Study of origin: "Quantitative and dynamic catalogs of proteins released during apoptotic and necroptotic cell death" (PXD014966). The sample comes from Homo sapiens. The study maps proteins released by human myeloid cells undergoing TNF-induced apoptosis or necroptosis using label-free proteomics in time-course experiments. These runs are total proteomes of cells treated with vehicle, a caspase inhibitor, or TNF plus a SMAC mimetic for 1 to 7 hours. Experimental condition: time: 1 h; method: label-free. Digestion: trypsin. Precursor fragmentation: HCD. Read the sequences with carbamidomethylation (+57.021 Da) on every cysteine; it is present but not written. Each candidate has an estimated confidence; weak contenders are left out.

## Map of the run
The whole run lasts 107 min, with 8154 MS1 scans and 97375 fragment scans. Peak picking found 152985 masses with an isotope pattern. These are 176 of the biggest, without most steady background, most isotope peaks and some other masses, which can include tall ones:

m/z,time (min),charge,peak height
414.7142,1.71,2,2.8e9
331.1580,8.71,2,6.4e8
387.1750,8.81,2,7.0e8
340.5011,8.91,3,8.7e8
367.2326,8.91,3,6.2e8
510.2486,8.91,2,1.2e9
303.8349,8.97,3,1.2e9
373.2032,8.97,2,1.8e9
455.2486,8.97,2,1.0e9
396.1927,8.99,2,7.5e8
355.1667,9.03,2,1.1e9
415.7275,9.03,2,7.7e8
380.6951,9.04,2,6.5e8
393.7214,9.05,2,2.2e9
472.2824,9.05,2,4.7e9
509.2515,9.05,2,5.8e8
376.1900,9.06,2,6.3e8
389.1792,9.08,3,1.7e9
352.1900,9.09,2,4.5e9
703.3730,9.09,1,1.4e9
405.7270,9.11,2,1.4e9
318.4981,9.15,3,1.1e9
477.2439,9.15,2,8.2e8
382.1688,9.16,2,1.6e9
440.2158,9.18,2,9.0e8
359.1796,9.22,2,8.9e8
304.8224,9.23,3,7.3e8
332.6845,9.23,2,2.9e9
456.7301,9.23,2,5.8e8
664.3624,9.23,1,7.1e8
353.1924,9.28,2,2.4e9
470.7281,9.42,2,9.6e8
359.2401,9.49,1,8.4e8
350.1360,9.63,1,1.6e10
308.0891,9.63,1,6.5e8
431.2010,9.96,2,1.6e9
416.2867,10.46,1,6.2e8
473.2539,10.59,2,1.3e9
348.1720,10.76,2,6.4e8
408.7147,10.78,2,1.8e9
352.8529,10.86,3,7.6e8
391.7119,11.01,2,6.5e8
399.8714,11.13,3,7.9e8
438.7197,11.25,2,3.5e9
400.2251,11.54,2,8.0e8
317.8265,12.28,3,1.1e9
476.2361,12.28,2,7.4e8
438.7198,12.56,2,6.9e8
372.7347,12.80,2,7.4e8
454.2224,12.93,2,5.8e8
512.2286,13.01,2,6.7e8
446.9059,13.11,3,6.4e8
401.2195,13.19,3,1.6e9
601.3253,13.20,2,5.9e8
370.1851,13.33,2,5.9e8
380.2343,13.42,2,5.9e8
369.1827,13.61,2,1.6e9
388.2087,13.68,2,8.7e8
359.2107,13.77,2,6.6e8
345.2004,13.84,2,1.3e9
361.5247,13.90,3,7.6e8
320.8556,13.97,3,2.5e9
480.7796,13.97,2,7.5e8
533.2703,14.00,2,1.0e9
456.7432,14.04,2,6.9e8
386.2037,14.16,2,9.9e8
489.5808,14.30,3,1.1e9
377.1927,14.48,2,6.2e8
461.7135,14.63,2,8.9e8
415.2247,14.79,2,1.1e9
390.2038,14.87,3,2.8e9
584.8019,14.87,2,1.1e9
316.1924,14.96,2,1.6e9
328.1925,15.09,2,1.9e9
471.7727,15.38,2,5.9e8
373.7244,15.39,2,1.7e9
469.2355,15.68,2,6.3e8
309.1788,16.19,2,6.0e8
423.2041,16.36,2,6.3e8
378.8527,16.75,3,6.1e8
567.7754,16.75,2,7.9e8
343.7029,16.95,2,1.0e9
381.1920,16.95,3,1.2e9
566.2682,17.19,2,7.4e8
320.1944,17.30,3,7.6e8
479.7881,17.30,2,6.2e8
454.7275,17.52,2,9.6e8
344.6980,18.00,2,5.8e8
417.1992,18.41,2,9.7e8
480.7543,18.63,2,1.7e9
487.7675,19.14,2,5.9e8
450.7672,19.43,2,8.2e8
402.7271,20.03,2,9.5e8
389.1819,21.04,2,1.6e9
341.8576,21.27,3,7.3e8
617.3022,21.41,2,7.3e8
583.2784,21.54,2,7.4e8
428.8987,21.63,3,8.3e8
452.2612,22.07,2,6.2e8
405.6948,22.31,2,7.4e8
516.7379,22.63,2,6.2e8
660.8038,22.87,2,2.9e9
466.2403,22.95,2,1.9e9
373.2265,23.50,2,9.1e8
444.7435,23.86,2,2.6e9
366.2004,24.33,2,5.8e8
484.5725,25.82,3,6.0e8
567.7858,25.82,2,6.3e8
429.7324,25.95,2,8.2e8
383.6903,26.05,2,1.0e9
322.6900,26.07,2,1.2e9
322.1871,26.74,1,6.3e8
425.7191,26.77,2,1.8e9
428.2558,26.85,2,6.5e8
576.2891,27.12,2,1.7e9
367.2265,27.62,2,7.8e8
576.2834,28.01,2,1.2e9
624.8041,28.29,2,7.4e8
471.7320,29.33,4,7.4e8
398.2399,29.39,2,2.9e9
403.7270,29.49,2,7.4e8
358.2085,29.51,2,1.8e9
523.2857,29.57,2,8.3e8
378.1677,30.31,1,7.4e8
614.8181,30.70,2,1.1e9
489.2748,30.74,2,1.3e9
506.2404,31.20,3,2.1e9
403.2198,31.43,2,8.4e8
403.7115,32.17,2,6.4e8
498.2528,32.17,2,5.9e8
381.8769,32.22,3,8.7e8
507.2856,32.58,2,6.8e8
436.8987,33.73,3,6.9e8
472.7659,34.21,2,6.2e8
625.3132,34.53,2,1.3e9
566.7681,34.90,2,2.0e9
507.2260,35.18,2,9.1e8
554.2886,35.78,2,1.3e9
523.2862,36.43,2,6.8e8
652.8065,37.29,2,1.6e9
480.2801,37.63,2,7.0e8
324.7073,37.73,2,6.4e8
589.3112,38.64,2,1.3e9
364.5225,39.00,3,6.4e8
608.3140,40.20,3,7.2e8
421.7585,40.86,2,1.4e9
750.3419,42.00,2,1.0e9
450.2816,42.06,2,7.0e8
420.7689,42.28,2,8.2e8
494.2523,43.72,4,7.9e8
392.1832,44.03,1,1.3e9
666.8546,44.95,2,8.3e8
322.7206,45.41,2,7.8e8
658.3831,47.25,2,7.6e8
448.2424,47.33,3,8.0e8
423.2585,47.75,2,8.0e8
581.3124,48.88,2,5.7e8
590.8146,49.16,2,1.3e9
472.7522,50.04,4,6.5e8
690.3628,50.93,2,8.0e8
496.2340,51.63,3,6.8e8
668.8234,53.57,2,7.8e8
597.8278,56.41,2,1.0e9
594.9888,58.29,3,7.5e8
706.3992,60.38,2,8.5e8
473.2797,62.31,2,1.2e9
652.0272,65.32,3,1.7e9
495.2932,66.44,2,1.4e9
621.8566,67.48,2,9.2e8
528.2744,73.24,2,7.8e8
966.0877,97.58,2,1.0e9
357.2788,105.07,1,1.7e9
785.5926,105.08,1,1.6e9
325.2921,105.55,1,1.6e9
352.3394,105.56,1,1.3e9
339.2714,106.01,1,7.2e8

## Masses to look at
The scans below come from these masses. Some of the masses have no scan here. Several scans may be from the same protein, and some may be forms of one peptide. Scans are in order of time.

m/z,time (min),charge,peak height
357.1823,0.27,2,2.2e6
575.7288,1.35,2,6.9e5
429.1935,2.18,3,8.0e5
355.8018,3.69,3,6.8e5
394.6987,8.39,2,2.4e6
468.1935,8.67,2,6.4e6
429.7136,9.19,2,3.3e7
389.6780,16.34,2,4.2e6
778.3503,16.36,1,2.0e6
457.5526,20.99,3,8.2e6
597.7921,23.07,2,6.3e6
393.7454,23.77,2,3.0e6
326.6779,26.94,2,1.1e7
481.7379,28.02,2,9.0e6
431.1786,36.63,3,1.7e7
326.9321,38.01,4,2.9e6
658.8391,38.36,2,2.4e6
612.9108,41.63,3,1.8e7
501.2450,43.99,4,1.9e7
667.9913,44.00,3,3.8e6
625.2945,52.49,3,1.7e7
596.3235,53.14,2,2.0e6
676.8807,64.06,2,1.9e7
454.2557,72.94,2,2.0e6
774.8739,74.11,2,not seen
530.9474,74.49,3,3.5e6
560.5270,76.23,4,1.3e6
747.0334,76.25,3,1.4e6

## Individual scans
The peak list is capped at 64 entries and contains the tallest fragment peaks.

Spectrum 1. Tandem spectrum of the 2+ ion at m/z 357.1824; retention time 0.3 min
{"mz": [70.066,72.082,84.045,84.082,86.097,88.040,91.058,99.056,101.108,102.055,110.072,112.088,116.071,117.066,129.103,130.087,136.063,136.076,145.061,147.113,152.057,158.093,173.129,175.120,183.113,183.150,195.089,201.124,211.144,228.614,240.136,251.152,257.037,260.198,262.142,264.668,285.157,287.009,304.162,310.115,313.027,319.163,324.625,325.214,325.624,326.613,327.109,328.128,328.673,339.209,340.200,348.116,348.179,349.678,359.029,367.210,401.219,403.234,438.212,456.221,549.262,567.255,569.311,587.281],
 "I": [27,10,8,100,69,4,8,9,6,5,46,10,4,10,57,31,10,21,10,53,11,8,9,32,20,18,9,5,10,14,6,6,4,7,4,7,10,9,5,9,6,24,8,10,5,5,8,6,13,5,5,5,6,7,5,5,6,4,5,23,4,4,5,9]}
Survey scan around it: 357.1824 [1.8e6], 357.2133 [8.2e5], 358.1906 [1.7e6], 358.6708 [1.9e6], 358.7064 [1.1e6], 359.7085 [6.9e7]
Ion assignments: y1 at 147.113 | y2 at 262.142 | y3 at 319.163 | y4 at 456.221 | y4^2 at 228.614 | y5 at 569.311 | y5^2 at 285.157 | y6^2 at 328.673 | b2 at 145.061 | b6 at 567.255 | y1-18 at 129.103 | y1-17 at 130.087 | y4-18 at 438.212 | b3-18 at 240.136 | a2 at 117.066 | precursor-18^2 at 348.179 | internal-HGD at 310.115 | imm. K-17 at 84.082 | imm. L/I at 86.097 | imm. D at 88.040 | imm. K at 101.108 | imm. H at 110.072
Candidate sequences:
1. GSLHGDK (firm, 99%)

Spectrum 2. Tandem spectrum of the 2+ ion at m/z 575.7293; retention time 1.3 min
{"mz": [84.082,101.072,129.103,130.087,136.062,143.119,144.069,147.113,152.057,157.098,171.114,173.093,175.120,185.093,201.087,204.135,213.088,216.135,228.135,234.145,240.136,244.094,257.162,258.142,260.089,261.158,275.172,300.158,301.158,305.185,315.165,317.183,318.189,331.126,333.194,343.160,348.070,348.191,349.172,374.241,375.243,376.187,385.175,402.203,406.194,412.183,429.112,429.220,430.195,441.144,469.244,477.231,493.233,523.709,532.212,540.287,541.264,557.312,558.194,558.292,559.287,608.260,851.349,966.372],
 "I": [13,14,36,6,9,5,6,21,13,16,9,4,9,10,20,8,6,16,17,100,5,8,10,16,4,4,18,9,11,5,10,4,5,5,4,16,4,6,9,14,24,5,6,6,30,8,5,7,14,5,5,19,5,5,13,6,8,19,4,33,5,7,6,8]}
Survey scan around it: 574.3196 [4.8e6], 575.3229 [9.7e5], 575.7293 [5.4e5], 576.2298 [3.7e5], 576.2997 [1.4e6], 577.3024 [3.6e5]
Ion assignments: y1 at 147.113 | y2 at 234.145 | y3 at 349.172 | y4 at 406.194 | y5 at 493.233 | y6 at 608.260 | y8 at 851.349 | y9 at 966.372 | y10^2 at 532.212 | b2 at 185.093 | y1-18 at 129.103 | y1-17 at 130.087 | y2-18 at 216.135 | y10-17^2 at 523.709 | a2 at 157.098 | internal-DSG at 260.089 | imm. K-17 at 84.082
Candidate sequences:
1. SPDNEDSGDSK (firm, 99%)

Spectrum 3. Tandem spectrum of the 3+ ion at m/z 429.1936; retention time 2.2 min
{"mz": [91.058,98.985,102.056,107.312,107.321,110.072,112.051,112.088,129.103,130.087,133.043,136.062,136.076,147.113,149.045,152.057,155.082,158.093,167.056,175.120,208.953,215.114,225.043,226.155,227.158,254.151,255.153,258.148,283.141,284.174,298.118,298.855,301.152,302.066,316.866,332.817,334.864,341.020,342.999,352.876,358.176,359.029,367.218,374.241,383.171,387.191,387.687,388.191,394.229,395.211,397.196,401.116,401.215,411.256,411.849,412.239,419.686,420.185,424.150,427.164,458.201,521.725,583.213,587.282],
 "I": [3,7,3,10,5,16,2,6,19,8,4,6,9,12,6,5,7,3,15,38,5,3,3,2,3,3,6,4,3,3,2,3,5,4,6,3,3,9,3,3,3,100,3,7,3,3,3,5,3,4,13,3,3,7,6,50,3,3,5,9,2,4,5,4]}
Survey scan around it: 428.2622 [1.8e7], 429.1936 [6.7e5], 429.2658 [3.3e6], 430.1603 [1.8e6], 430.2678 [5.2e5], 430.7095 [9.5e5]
Ion assignments: y1 at 147.113 | y2 at 284.174 | y5 at 587.282 | y9^2 at 521.725 | y1-18 at 129.103 | y1-17 at 130.087 | y3-18 at 395.211 | imm. E at 102.056 | imm. H at 110.072 | imm. C(cam) at 133.043
Candidate sequences:
1. GSVHSACSSEHK (good, 90%)

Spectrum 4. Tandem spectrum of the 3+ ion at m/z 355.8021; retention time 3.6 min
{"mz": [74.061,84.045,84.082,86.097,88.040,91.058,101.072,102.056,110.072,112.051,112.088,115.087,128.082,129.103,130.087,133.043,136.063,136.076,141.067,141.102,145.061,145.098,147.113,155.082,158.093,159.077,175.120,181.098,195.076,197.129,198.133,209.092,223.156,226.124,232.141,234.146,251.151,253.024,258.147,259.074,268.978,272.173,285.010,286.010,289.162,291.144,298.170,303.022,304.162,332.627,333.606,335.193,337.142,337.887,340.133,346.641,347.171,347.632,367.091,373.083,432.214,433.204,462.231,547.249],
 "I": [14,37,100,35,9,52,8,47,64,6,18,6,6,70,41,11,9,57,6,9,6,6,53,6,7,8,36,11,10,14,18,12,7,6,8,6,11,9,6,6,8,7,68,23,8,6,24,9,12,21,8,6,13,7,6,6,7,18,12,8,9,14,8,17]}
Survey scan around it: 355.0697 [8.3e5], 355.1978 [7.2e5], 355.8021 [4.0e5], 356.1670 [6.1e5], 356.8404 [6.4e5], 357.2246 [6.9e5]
Ion assignments: y1 at 147.113 | y1^2 at 74.061 | y5^2 at 337.142 | y1-18 at 129.103 | y1-17 at 130.087 | a1 at 133.043 | imm. K-17 at 84.082 | imm. D at 88.040 | imm. H at 110.072
Candidate sequences:
1. CTMHCNDK (fair, 65%)
2. something unlisted (speculative, 35%)

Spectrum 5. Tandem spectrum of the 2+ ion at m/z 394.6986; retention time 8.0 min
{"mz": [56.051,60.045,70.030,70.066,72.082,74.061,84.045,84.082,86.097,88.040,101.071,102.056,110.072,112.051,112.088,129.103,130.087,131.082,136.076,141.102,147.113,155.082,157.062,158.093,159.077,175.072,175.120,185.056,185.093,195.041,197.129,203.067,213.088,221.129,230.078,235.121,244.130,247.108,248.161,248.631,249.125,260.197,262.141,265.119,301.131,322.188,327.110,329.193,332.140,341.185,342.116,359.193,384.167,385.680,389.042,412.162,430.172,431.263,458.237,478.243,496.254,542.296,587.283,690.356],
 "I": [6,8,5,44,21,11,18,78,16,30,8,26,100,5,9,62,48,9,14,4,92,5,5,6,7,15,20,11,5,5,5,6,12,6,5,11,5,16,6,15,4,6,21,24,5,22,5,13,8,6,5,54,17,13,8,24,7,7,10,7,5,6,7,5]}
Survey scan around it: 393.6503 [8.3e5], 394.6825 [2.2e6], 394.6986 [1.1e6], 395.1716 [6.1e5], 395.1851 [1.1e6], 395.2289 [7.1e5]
Ion assignments: y1 at 147.113 | y2 at 260.197 | y4 at 431.263 | b2 at 230.078 | y1-18 at 129.103 | y1-17 at 130.087 | y5-17 at 542.296 | a1 at 88.040 | imm. Q-17 at 84.045 | imm. K-17 at 84.082 | imm. L/I at 86.097 | imm. Q at 101.071
Candidate sequences:
1. DNQGNLK (tentative, 40%)
2. something unlisted (tentative, 60%)

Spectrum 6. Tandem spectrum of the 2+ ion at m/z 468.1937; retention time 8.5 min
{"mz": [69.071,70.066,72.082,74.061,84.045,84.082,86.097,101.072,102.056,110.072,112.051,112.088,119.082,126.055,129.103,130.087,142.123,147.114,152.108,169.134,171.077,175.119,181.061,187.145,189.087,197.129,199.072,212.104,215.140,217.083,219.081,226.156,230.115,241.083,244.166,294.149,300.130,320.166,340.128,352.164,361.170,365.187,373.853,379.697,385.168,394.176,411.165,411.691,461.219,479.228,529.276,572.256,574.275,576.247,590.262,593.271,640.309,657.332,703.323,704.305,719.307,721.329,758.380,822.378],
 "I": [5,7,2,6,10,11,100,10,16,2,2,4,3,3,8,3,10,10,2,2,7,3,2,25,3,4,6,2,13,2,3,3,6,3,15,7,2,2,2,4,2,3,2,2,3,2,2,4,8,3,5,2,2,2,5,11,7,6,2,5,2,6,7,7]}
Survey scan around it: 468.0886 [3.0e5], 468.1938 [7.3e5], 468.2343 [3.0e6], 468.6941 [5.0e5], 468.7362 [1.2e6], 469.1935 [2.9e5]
Ion assignments: y1 at 147.114 | y2 at 244.166 | y4 at 461.219 | y5 at 590.262 | y6 at 719.307 | b2 at 217.083 | y1-18 at 129.103 | y1-17 at 130.087 | y2-18 at 226.156 | y5-18 at 572.256 | b2-18 at 199.072 | a1 at 102.056 | a2 at 189.087 | imm. P at 70.066 | imm. E-18 at 84.045 | imm. K-17 at 84.082
Candidate sequences:
1. ESEEGCPK (firm, 99%)
Further peaks fit a co-eluting peptide: ITQNNAM[Oxidation]K, charge 2, m/z 468.23; its peaks: b2 at 215.140 | y2 at 294.149 | y3 at 365.187 | y4 at 479.228 | y5 at 593.271 | y6 at 721.329 | y7 at 822.378

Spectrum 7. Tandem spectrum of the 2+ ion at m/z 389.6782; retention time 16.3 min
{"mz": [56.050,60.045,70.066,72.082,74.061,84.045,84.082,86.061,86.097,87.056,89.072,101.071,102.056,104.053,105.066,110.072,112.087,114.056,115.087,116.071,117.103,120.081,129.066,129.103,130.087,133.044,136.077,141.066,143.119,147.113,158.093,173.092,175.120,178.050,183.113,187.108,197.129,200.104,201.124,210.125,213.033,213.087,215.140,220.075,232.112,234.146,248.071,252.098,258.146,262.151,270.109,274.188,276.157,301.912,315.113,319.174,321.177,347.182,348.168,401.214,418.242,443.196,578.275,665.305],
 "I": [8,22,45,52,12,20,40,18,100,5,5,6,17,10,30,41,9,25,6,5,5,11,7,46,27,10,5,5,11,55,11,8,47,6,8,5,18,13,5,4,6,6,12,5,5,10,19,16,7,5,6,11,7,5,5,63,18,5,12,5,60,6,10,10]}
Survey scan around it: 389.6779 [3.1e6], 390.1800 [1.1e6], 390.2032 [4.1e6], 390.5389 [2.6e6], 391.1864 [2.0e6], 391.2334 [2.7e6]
Ion assignments: y1 at 175.120 | y2 at 262.151 | y3 at 319.174 | y4 at 418.242 | y5 at 578.275 | y6 at 665.305 | b1 at 114.056 | y1-17 at 158.093 | y4-17 at 401.214 | a1 at 86.061 | a2 at 173.092 | imm. S at 60.045 | imm. V at 72.082 | imm. R-17 at 112.087 | imm. C(cam) at 133.044
Candidate sequences:
1. [Acetyl]-ASCVGSR (firm, 99%)

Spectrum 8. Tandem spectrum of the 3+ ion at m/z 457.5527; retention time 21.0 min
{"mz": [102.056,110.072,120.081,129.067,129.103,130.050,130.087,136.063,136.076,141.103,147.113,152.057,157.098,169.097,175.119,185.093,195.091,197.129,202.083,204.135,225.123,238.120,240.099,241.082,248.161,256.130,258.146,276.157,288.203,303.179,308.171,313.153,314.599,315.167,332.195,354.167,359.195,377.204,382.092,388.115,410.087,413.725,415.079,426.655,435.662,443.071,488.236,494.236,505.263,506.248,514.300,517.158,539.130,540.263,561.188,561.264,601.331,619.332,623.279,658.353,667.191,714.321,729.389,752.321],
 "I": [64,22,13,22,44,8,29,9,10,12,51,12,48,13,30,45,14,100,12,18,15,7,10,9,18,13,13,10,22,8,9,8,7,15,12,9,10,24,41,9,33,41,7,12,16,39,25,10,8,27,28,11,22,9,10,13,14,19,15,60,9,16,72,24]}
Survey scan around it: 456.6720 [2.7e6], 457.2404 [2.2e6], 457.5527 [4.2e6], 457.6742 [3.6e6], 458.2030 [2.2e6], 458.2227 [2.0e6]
Ion assignments: y1 at 147.113 | y2 at 276.157 | y3 at 377.204 | y4 at 506.248 | y5 at 619.332 | b3 at 308.171 | b5 at 494.236 | b6 at 623.279 | b7 at 752.321 | y1-18 at 129.103 | y1-17 at 130.087 | y2-18 at 258.146 | y3-18 at 359.195 | y4-18 at 488.236 | imm. E at 102.056 | imm. H at 110.072
Candidate sequences:
1. LGHGEEELETEK (firm, 99%)
Further peaks fit a co-eluting peptide: SPAGSPELR, charge 2, m/z 457.24; its peaks: y1 at 175.119 | b2 at 185.093 | b3 at 256.130 | y2 at 288.203 | b4 at 313.153 | y4 at 514.300 | y5 at 601.331 | y6 at 658.353 | y7 at 729.389

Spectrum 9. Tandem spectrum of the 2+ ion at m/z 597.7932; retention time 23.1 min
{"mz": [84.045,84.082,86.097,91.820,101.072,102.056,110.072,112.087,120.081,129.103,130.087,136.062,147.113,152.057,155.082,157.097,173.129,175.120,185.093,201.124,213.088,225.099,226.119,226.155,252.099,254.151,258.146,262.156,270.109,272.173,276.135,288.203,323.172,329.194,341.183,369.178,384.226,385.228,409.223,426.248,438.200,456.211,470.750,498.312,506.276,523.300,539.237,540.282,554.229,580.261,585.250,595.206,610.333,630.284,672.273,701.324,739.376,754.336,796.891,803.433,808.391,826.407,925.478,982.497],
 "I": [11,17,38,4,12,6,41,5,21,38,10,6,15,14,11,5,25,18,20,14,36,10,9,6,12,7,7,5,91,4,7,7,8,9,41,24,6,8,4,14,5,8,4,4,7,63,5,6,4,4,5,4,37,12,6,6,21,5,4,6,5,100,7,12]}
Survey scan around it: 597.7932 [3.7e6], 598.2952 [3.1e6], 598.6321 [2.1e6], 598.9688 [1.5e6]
Ion assignments: y1 at 175.120 | y3 at 329.194 | y4 at 426.248 | y5 at 523.300 | y6 at 610.333 | y7 at 739.376 | y8 at 826.407 | y9 at 925.478 | y10 at 982.497 | y11^2 at 540.282 | b2 at 213.088 | b3 at 270.109 | b4 at 369.178 | b5 at 456.211 | b6 at 585.250 | y4-17 at 409.223 | y5-17 at 506.276 | y8-18 at 808.391 | b3-18 at 252.099 | b5-18 at 438.200 | a2 at 185.093 | a4 at 341.183 | internal-GV-28 at 129.103 | internal-PG at 155.082 | internal-GV at 157.097 | internal-PGV at 254.151 | imm. E-18 at 84.045 | imm. E at 102.056 | imm. R-17 at 112.087
Candidate sequences:
1. DPGVSESPPPGR (firm, 99%)

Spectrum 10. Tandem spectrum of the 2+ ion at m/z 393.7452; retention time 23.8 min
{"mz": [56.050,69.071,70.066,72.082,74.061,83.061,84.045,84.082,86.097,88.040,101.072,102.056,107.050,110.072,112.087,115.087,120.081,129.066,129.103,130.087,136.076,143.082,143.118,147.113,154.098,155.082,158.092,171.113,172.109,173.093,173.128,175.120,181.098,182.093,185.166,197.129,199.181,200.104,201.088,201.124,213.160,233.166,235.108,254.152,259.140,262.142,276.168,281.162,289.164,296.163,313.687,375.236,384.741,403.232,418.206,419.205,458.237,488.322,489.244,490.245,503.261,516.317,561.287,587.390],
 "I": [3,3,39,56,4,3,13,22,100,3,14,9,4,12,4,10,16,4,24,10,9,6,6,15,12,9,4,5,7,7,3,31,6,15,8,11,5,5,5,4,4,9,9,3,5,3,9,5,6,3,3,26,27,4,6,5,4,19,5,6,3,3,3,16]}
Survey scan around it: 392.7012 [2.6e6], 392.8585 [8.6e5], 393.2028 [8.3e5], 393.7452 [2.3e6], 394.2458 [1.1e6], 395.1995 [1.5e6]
Ion assignments: y1 at 175.120 | y2 at 276.168 | y3 at 375.236 | y4 at 488.322 | y5 at 587.390 | b2 at 200.104 | y1-17 at 158.092 | y2-17 at 259.140 | b2-18 at 182.093 | b3-18 at 281.162 | a1 at 101.072 | a2 at 172.109 | precursor-18^2 at 384.741 | internal-AV-28 at 143.118 | internal-AV at 171.113 | internal-VT-28 at 173.128 | internal-VI-28 at 185.166 | internal-VT at 201.124 | internal-VI at 213.160 | imm. V at 72.082 | imm. T at 74.061 | imm. Q-17 at 84.045 | imm. L/I at 86.097 | imm. R-17 at 112.087
Candidate sequences:
1. QAVIVTR (firm, 98%)

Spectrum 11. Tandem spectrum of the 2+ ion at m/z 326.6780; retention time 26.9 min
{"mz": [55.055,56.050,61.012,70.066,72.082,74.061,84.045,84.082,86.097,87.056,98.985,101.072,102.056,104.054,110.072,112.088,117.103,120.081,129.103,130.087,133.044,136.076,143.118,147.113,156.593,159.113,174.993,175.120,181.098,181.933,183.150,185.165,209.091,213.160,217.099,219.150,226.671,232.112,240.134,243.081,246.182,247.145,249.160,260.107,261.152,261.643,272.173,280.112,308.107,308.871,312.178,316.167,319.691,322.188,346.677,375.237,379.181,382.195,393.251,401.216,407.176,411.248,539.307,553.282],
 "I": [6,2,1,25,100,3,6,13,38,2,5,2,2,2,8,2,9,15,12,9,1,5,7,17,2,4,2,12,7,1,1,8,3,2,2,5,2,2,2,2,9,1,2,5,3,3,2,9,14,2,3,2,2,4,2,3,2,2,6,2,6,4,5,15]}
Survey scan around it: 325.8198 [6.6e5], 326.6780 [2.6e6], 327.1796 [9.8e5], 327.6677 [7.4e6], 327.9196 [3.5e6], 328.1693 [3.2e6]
Ion assignments: nothing assigned
Candidate sequences: unassigned

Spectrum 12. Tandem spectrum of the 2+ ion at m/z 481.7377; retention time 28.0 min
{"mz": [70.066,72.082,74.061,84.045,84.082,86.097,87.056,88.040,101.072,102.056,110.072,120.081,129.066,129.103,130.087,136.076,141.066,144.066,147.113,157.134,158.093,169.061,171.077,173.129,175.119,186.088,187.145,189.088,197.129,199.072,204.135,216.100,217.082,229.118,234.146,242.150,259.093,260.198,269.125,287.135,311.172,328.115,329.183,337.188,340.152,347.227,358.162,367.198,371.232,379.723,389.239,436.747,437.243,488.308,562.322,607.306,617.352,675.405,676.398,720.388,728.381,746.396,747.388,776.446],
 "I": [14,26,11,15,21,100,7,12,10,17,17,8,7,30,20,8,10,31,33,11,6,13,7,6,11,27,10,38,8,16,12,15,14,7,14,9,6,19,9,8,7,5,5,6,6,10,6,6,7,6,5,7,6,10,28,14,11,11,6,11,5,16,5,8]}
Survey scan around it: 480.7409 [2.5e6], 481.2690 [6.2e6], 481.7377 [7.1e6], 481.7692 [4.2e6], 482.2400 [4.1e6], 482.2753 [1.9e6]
Ion assignments: y1 at 147.113 | y2 at 260.198 | y3 at 389.239 | y4 at 488.308 | y5 at 617.352 | y6 at 746.396 | b2 at 217.082 | y1-18 at 129.103 | y1-17 at 130.087 | y3-18 at 371.232 | y6-18 at 728.381 | b2-18 at 199.072 | b3-18 at 328.115 | a1 at 88.040 | a2 at 189.088 | internal-EEV-18 at 340.152 | internal-EEV at 358.162 | imm. V at 72.082 | imm. T at 74.061 | imm. E-18 at 84.045 | imm. K-17 at 84.082 | imm. L/I at 86.097 | imm. E at 102.056
Candidate sequences:
1. DTEEVELK (firm, 99%)

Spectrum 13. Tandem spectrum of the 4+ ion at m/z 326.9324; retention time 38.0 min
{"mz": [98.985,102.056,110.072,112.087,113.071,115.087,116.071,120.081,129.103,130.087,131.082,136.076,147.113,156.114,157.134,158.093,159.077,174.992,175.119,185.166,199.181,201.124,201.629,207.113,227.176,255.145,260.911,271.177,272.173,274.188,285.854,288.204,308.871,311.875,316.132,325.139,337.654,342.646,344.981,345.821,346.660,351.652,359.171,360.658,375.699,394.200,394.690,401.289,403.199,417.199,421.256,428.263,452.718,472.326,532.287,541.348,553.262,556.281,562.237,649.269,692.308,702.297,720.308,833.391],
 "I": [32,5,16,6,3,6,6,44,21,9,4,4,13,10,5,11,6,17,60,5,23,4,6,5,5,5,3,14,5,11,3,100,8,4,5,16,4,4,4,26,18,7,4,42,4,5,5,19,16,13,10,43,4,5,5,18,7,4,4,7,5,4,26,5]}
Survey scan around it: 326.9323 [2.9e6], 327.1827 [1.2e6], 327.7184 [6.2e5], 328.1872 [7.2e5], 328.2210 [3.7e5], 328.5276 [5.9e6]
Ion assignments: y1 at 175.119 | y2 at 288.204 | y3 at 401.289 | y4 at 472.326 | b2 at 159.077 | b6 at 649.269 | b6^2 at 325.139 | b7 at 720.308 | b7^2 at 360.658 | b8 at 833.391 | b8^2 at 417.199 | b9^2 at 452.718 | y1-17 at 158.093 | y2-17 at 271.177 | b6-18^2 at 316.132 | b7-18 at 702.297 | b7-18^2 at 351.652 | a2 at 131.082 | a7 at 692.308 | internal-IL-28 at 199.181 | internal-IL at 227.176 | imm. H at 110.072 | imm. R-17 at 112.087
Candidate sequences:
1. GTTHHDALAILR (firm, 99%)

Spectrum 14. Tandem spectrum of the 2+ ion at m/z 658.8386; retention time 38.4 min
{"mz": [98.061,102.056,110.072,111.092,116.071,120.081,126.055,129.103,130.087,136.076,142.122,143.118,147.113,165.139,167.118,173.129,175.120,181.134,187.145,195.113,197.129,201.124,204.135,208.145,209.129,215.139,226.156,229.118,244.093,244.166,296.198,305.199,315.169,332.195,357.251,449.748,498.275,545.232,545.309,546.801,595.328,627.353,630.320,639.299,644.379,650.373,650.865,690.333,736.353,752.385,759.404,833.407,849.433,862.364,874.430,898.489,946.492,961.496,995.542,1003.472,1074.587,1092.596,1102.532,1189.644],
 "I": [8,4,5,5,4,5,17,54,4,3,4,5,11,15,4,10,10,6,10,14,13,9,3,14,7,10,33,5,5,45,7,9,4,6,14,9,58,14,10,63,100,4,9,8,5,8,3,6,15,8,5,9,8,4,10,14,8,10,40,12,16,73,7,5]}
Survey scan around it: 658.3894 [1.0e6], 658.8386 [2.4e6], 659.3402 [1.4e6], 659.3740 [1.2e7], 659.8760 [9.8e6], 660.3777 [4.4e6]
Ion assignments: y1 at 147.113 | y2 at 204.135 | y3 at 332.195 | y6 at 545.309 | y7 at 644.379 | y8 at 759.404 | y9 at 874.430 | y10 at 1003.472 | y11 at 1102.532 | b2 at 215.139 | y1-18 at 129.103 | y1-17 at 130.087 | y3-17 at 315.169 | y7-17 at 627.353 | b2-18 at 197.129 | b3-18 at 296.198 | a2 at 187.145 | imm. E at 102.056
Candidate sequences:
1. ITVEDDVGGVQGK (good, 90%)
Further peaks fit a co-eluting peptide: KPPPPEVTDLPK, charge 2, m/z 659.37; its peaks: b2 at 226.156 | y2 at 244.166 | y3 at 357.251 | y8 at 898.489 | b9 at 961.496 | y9 at 995.542 | b10 at 1074.587 | y10 at 1092.596 | y11 at 1189.644

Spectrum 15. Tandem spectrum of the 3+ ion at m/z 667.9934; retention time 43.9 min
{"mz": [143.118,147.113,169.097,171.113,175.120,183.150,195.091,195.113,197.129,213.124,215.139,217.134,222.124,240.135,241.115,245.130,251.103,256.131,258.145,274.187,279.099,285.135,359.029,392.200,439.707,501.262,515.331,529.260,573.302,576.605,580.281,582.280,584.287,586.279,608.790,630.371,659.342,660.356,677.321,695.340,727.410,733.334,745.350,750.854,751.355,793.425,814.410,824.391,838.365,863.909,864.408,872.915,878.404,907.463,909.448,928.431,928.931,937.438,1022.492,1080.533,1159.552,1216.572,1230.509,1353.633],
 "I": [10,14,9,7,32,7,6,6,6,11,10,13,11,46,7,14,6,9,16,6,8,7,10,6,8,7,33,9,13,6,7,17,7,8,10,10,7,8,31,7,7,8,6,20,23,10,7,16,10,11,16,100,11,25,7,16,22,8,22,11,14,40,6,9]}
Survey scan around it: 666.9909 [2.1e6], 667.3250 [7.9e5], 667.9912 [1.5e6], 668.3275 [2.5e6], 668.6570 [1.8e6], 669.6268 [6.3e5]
Ion assignments: y1 at 175.120 | y2 at 274.187 | y4 at 515.331 | y6 at 793.425 | y7 at 907.463 | y8 at 1022.492 | y9 at 1159.552 | y9^2 at 580.281 | y10 at 1216.572 | y10^2 at 608.790 | y11 at 1353.633 | y11^2 at 677.321 | y12^2 at 750.854 | y13^2 at 824.391 | y14^2 at 872.915 | y14^3 at 582.280 | y15^2 at 937.438 | b2 at 258.145 | y14-18^2 at 863.909 | y14-17^2 at 864.408 | y15-18^2 at 928.431 | y15-17^2 at 928.931 | b2-18 at 240.135 | b3-18^2 at 169.097 | internal-PF-28 at 217.134 | internal-PF at 245.130 | internal-YD-28 at 251.103 | internal-YD at 279.099 | internal-FH at 285.135 | internal-PFF at 392.200 | internal-PFFH at 529.260 | internal-PFFHG at 586.279 | y12^2 M+1 at 751.355
Candidate sequences:
1. KEPFFHGHDNYDQLVR (firm, 99%)

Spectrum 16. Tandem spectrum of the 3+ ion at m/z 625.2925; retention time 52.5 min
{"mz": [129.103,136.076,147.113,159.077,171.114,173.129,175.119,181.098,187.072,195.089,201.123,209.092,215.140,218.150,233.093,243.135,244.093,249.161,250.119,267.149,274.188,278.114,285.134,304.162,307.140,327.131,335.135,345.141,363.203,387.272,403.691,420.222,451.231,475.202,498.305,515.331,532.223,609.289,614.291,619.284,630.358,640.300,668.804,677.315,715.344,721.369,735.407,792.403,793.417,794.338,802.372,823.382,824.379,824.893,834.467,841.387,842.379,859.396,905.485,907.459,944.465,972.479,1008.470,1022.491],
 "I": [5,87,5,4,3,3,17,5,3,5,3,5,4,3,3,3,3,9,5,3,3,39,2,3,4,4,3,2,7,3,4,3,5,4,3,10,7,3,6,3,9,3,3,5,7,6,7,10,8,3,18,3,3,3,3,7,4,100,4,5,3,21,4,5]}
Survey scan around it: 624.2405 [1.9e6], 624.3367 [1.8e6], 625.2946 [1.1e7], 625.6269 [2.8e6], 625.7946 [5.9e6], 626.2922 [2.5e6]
Relative to scan 15, this peptide measures about 128.10 Da lighter. The peaks in common include that scan's y1, y2, y4, y6, y7, y8 and y11^2.
Ion assignments: y1 at 175.119 | y2 at 274.188 | y3 at 387.272 | y4 at 515.331 | y5 at 630.358 | y6 at 793.417 | y7 at 907.459 | y8 at 1022.491 | y11^2 at 677.315 | y4-17 at 498.305 | y11-17^2 at 668.804 | b2-18 at 209.092 | b8-18^2 at 475.202 | b9-18^2 at 532.223 | precursor-18^3 at 619.284 | imm. Y at 136.076
Candidate sequences:
1. EPFFHGHDNYDQLVR (firm, 99%)

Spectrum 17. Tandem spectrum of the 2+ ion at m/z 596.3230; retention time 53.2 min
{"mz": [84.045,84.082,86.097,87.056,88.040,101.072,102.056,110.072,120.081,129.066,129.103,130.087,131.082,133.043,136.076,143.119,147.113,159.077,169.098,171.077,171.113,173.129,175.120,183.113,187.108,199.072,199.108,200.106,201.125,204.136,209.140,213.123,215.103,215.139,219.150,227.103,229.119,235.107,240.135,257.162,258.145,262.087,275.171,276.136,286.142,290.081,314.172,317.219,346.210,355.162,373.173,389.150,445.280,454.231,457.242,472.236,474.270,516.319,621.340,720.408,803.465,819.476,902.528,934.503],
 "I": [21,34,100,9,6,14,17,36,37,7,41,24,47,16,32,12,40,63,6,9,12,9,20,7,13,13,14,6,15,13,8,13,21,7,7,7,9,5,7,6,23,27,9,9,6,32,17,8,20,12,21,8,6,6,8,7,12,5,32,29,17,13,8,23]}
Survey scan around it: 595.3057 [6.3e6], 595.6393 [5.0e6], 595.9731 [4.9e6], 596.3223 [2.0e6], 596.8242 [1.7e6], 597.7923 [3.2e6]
Ion assignments: y1 at 147.113 | y2 at 275.171 | y3 at 346.210 | y4 at 474.270 | y5 at 621.340 | y6 at 720.408 | y7 at 819.476 | y8 at 934.503 | b2 at 159.077 | b3 at 258.145 | b4 at 373.173 | y1-18 at 129.103 | y1-17 at 130.087 | y2-18 at 257.162 | y4-17 at 457.242 | b3-18 at 240.135 | b4-18 at 355.162 | b5-18 at 454.231 | a2 at 131.082 | internal-AVD at 286.142 | internal-VDV at 314.172 | imm. Q-17 at 84.045 | imm. K-17 at 84.082 | imm. D at 88.040 | imm. Q at 101.072 | imm. F at 120.081
Candidate sequences:
1. SAVDVVFQAQK (firm, 99%)

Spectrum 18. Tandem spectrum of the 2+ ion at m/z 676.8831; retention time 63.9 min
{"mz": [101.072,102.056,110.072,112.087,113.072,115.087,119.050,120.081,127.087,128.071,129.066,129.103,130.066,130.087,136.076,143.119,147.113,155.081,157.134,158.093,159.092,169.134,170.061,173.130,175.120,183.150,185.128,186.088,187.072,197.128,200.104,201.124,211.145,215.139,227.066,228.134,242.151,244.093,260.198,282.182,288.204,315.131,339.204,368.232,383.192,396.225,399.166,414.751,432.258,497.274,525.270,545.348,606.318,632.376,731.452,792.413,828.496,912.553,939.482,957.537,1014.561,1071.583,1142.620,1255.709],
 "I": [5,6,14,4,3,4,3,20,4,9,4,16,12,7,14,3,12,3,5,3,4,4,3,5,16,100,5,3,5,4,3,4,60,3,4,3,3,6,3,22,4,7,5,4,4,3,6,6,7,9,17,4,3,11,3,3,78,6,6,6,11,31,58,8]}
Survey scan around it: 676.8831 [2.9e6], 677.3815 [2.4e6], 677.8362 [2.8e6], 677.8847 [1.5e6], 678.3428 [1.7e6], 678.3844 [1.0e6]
Ion assignments: y1 at 175.120 | y2 at 288.204 | y4 at 432.258 | y6 at 632.376 | y8 at 828.496 | y8^2 at 414.751 | y9 at 957.537 | y10 at 1014.561 | y11 at 1071.583 | y12 at 1142.620 | y13 at 1255.709 | b2 at 211.145 | b3 at 282.182 | b4 at 339.204 | b5 at 396.225 | b6 at 525.270 | y1-17 at 158.093 | a2 at 183.150 | a5 at 368.232 | a6 at 497.274 | internal-AG-28 at 101.072 | internal-AG at 129.066 | internal-LA-28 at 157.134 | internal-PV-28 at 169.134 | internal-SL-28 at 173.130 | internal-LA at 185.128 | internal-AGG at 186.088 | internal-GE at 187.072 | internal-PV at 197.128 | internal-SL at 201.124 | internal-LAG at 242.151 | internal-GGE at 244.093 | internal-AGGE at 315.131 | internal-GEPV at 383.192 | imm. E at 102.056 | imm. R-17 at 112.087
Candidate sequences:
1. PLAGGEPVSLGSLR (firm, 99%)

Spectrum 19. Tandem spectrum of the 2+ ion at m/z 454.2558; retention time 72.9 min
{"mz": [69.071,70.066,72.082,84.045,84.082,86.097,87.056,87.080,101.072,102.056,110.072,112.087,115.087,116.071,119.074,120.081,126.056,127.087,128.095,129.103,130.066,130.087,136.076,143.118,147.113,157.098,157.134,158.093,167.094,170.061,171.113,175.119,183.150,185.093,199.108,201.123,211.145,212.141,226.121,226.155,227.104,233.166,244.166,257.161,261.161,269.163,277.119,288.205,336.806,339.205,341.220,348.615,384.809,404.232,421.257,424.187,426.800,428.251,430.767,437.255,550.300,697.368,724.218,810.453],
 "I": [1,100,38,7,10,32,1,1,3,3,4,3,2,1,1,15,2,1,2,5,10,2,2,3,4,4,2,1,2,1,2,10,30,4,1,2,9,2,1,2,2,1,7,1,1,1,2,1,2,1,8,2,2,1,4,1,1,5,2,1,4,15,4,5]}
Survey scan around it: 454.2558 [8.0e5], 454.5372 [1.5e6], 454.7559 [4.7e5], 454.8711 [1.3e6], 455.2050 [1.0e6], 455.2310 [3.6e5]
Ion assignments: y1 at 175.119 | y3 at 421.257 | y4 at 550.300 | y5 at 697.368 | y6 at 810.453 | b2 at 211.145 | y1-17 at 158.093 | y2-17 at 257.161 | y3-17 at 404.232 | a2 at 183.150 | internal-LF-28 at 233.166 | internal-LF at 261.161 | internal-FE at 277.119 | internal-FEF at 424.187 | imm. P at 70.066 | imm. V at 72.082 | imm. E-18 at 84.045 | imm. L/I at 86.097 | imm. E at 102.056 | imm. R-17 at 112.087 | imm. F at 120.081
Candidate sequences:
1. PLFEFVR (firm, 98%)

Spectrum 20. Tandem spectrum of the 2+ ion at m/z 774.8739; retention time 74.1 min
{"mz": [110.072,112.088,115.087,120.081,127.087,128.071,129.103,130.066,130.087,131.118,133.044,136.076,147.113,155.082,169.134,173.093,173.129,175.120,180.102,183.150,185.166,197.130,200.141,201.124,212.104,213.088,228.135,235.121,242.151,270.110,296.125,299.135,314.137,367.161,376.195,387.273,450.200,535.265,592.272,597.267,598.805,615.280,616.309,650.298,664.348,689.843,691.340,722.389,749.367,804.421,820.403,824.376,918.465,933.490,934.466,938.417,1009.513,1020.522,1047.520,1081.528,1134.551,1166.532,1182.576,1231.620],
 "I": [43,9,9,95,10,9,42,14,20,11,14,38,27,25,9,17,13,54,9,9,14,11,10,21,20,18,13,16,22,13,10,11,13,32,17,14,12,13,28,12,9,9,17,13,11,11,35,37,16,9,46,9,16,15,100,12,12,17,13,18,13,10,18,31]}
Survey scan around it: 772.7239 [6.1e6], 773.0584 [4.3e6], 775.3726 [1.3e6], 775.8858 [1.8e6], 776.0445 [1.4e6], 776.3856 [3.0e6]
Ion assignments: y1 at 175.120 | y3 at 387.273 | y6 at 722.389 | y8 at 934.466 | y9 at 1081.528 | y10 at 1182.576 | b2 at 155.082 | b4 at 367.161 | b6 at 615.280 | b5-18 at 450.200 | b6-18 at 597.267 | a2 at 127.087 | internal-GPD at 270.110 | internal-PDT-18 at 296.125 | internal-PDT at 314.137 | imm. R-17 at 112.088 | imm. F at 120.081 | imm. Y at 136.076
Candidate sequences:
1. PGPDTFPDYGDVLR (firm, 99%)

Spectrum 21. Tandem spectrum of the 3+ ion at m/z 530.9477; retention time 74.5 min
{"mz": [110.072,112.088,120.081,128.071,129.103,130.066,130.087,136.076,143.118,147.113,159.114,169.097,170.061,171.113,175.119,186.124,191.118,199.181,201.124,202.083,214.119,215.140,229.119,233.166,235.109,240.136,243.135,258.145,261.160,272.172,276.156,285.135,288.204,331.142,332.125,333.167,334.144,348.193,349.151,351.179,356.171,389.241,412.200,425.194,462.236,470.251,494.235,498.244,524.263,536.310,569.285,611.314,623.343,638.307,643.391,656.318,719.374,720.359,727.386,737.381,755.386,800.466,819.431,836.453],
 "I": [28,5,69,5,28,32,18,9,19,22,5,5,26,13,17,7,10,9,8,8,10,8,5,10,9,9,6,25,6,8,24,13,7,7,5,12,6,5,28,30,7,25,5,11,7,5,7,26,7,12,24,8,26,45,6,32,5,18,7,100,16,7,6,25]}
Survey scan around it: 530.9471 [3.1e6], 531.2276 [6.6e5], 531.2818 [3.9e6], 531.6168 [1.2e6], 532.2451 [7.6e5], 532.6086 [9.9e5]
Ion assignments: y1 at 147.113 | y2 at 276.156 | y3 at 389.241 | y4 at 536.310 | y5 at 623.343 | y6 at 737.381 | y7 at 836.453 | b2 at 214.119 | b3 at 351.179 | b4 at 498.244 | b5 at 569.285 | b6 at 656.318 | b7 at 755.386 | y1-18 at 129.103 | y1-17 at 130.087 | y2-18 at 258.145 | y6-18 at 719.374 | y6-17 at 720.359 | y7-17 at 819.431 | b3-18 at 333.167 | b6-18 at 638.307 | a2 at 186.124 | a4 at 470.251 | a7 at 727.386 | internal-NS at 202.083 | internal-IE-28 at 215.140 | internal-FI-28 at 233.166 | internal-SF at 235.109 | internal-IE at 243.135 | internal-FI at 261.160 | internal-HF at 285.135 | internal-NSF-18 at 331.142 | internal-SFI at 348.193 | internal-NSF at 349.151 | internal-HFA at 356.171 | internal-NSFI at 462.236 | imm. H at 110.072 | imm. F at 120.081
Candidate sequences:
1. NVHFASVVNSFIEK (firm, 99%)

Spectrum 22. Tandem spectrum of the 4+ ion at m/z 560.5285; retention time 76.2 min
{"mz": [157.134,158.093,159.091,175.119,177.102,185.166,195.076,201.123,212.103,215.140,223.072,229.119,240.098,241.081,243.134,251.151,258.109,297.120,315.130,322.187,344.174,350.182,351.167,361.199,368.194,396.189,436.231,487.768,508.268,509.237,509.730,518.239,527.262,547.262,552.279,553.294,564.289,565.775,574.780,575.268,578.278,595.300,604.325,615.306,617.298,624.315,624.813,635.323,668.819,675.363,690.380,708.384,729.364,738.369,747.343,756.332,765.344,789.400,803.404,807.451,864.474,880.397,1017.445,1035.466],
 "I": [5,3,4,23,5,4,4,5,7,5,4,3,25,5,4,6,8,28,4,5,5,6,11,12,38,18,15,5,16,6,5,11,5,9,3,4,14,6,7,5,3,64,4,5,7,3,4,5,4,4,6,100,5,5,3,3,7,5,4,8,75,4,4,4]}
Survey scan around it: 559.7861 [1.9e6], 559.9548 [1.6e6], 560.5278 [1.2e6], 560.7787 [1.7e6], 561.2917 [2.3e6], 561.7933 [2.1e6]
Ion assignments: y1 at 175.119 | y2 at 322.187 | y3 at 436.231 | y4 at 564.289 | y5 at 635.323 | b8 at 1035.466 | b8^2 at 518.239 | b9^2 at 574.780 | b10^2 at 624.315 | b12^2 at 738.369 | y1-17 at 158.093 | y4-17 at 547.262 | y6-17 at 747.343 | b7-18 at 880.397 | b8-18^2 at 509.237 | b8-17^2 at 509.730 | b9-18^2 at 565.775 | b10-18^2 at 615.306 | b12-18^2 at 729.364 | internal-FEHI at 527.262 | b10^2 M+1 at 624.813
Candidate sequences:
1. ENFEHIQHIVIDEAQNFR (firm, 99%)
Further peaks fit a co-eluting peptide: EQGVLSFWR, charge 2, m/z 561.29; its peaks: b2 at 258.109 | b3 at 315.130 | y2 at 361.199 | y3 at 508.268 | y4 at 595.300 | y5 at 708.384 | y6 at 807.451 | y7 at 864.474

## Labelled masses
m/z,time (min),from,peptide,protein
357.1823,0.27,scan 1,GSLHGDK,IL16
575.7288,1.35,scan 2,SPDNEDSGDSK,GOLPH3L
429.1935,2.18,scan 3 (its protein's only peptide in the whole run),GSVHSACSSEHK,TRAPPC10 (rests on one peptide)
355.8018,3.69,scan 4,CTMHCNDK (uncertain),"FAM136A, if the peptide is right"
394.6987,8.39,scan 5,DNQGNLK (only a guess),"HTATSF1, if the peptide is right"
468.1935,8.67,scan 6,ESEEGCPK,HTATSF1
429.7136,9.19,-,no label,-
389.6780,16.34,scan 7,[Acetyl]-ASCVGSR,PTDSS1
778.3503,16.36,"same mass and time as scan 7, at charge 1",[Acetyl]-ASCVGSR,PTDSS1
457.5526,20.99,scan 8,LGHGEEELETEK,AQR
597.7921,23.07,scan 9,DPGVSESPPPGR,IL16
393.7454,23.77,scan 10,QAVIVTR,IL16
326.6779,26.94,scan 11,no label,-
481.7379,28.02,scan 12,DTEEVELK,SEC63
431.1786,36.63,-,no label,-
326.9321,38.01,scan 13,GTTHHDALAILR,IL16
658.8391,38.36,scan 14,ITVEDDVGGVQGK,RAD51AP1
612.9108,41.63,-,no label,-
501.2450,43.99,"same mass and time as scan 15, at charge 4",KEPFFHGHDNYDQLVR,CSNK2A1
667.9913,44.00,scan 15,KEPFFHGHDNYDQLVR,CSNK2A1
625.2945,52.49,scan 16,EPFFHGHDNYDQLVR,CSNK2A1
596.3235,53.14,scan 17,SAVDVVFQAQK,ELP6
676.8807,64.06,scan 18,PLAGGEPVSLGSLR,GPX1
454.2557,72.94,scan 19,PLFEFVR,ELP6
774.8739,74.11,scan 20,PGPDTFPDYGDVLR,DAXX
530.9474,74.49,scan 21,NVHFASVVNSFIEK,NUDT15
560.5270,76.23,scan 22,ENFEHIQHIVIDEAQNFR,SLFN11
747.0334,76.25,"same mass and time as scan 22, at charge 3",ENFEHIQHIVIDEAQNFR,SLFN11

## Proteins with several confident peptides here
- Scans 1, 9, 10 and 13: 4 peptides of Pro-interleukin-16 (IL16, Q14005). These scans cover residues 916-927, 1172-1183, 1190-1196 and 1253-1259 of its 1332 residues.
- Scans 15 and 16: 2 peptides of Casein kinase II subunit alpha (CSNK2A1, P68400). These scans cover residues 229-244 of its 391 residues.
- Scans 17 and 19: 2 peptides of Elongator complex protein 6 (ELP6, Q0PNE2). These scans cover residues 89-99 and 117-123 of its 266 residues.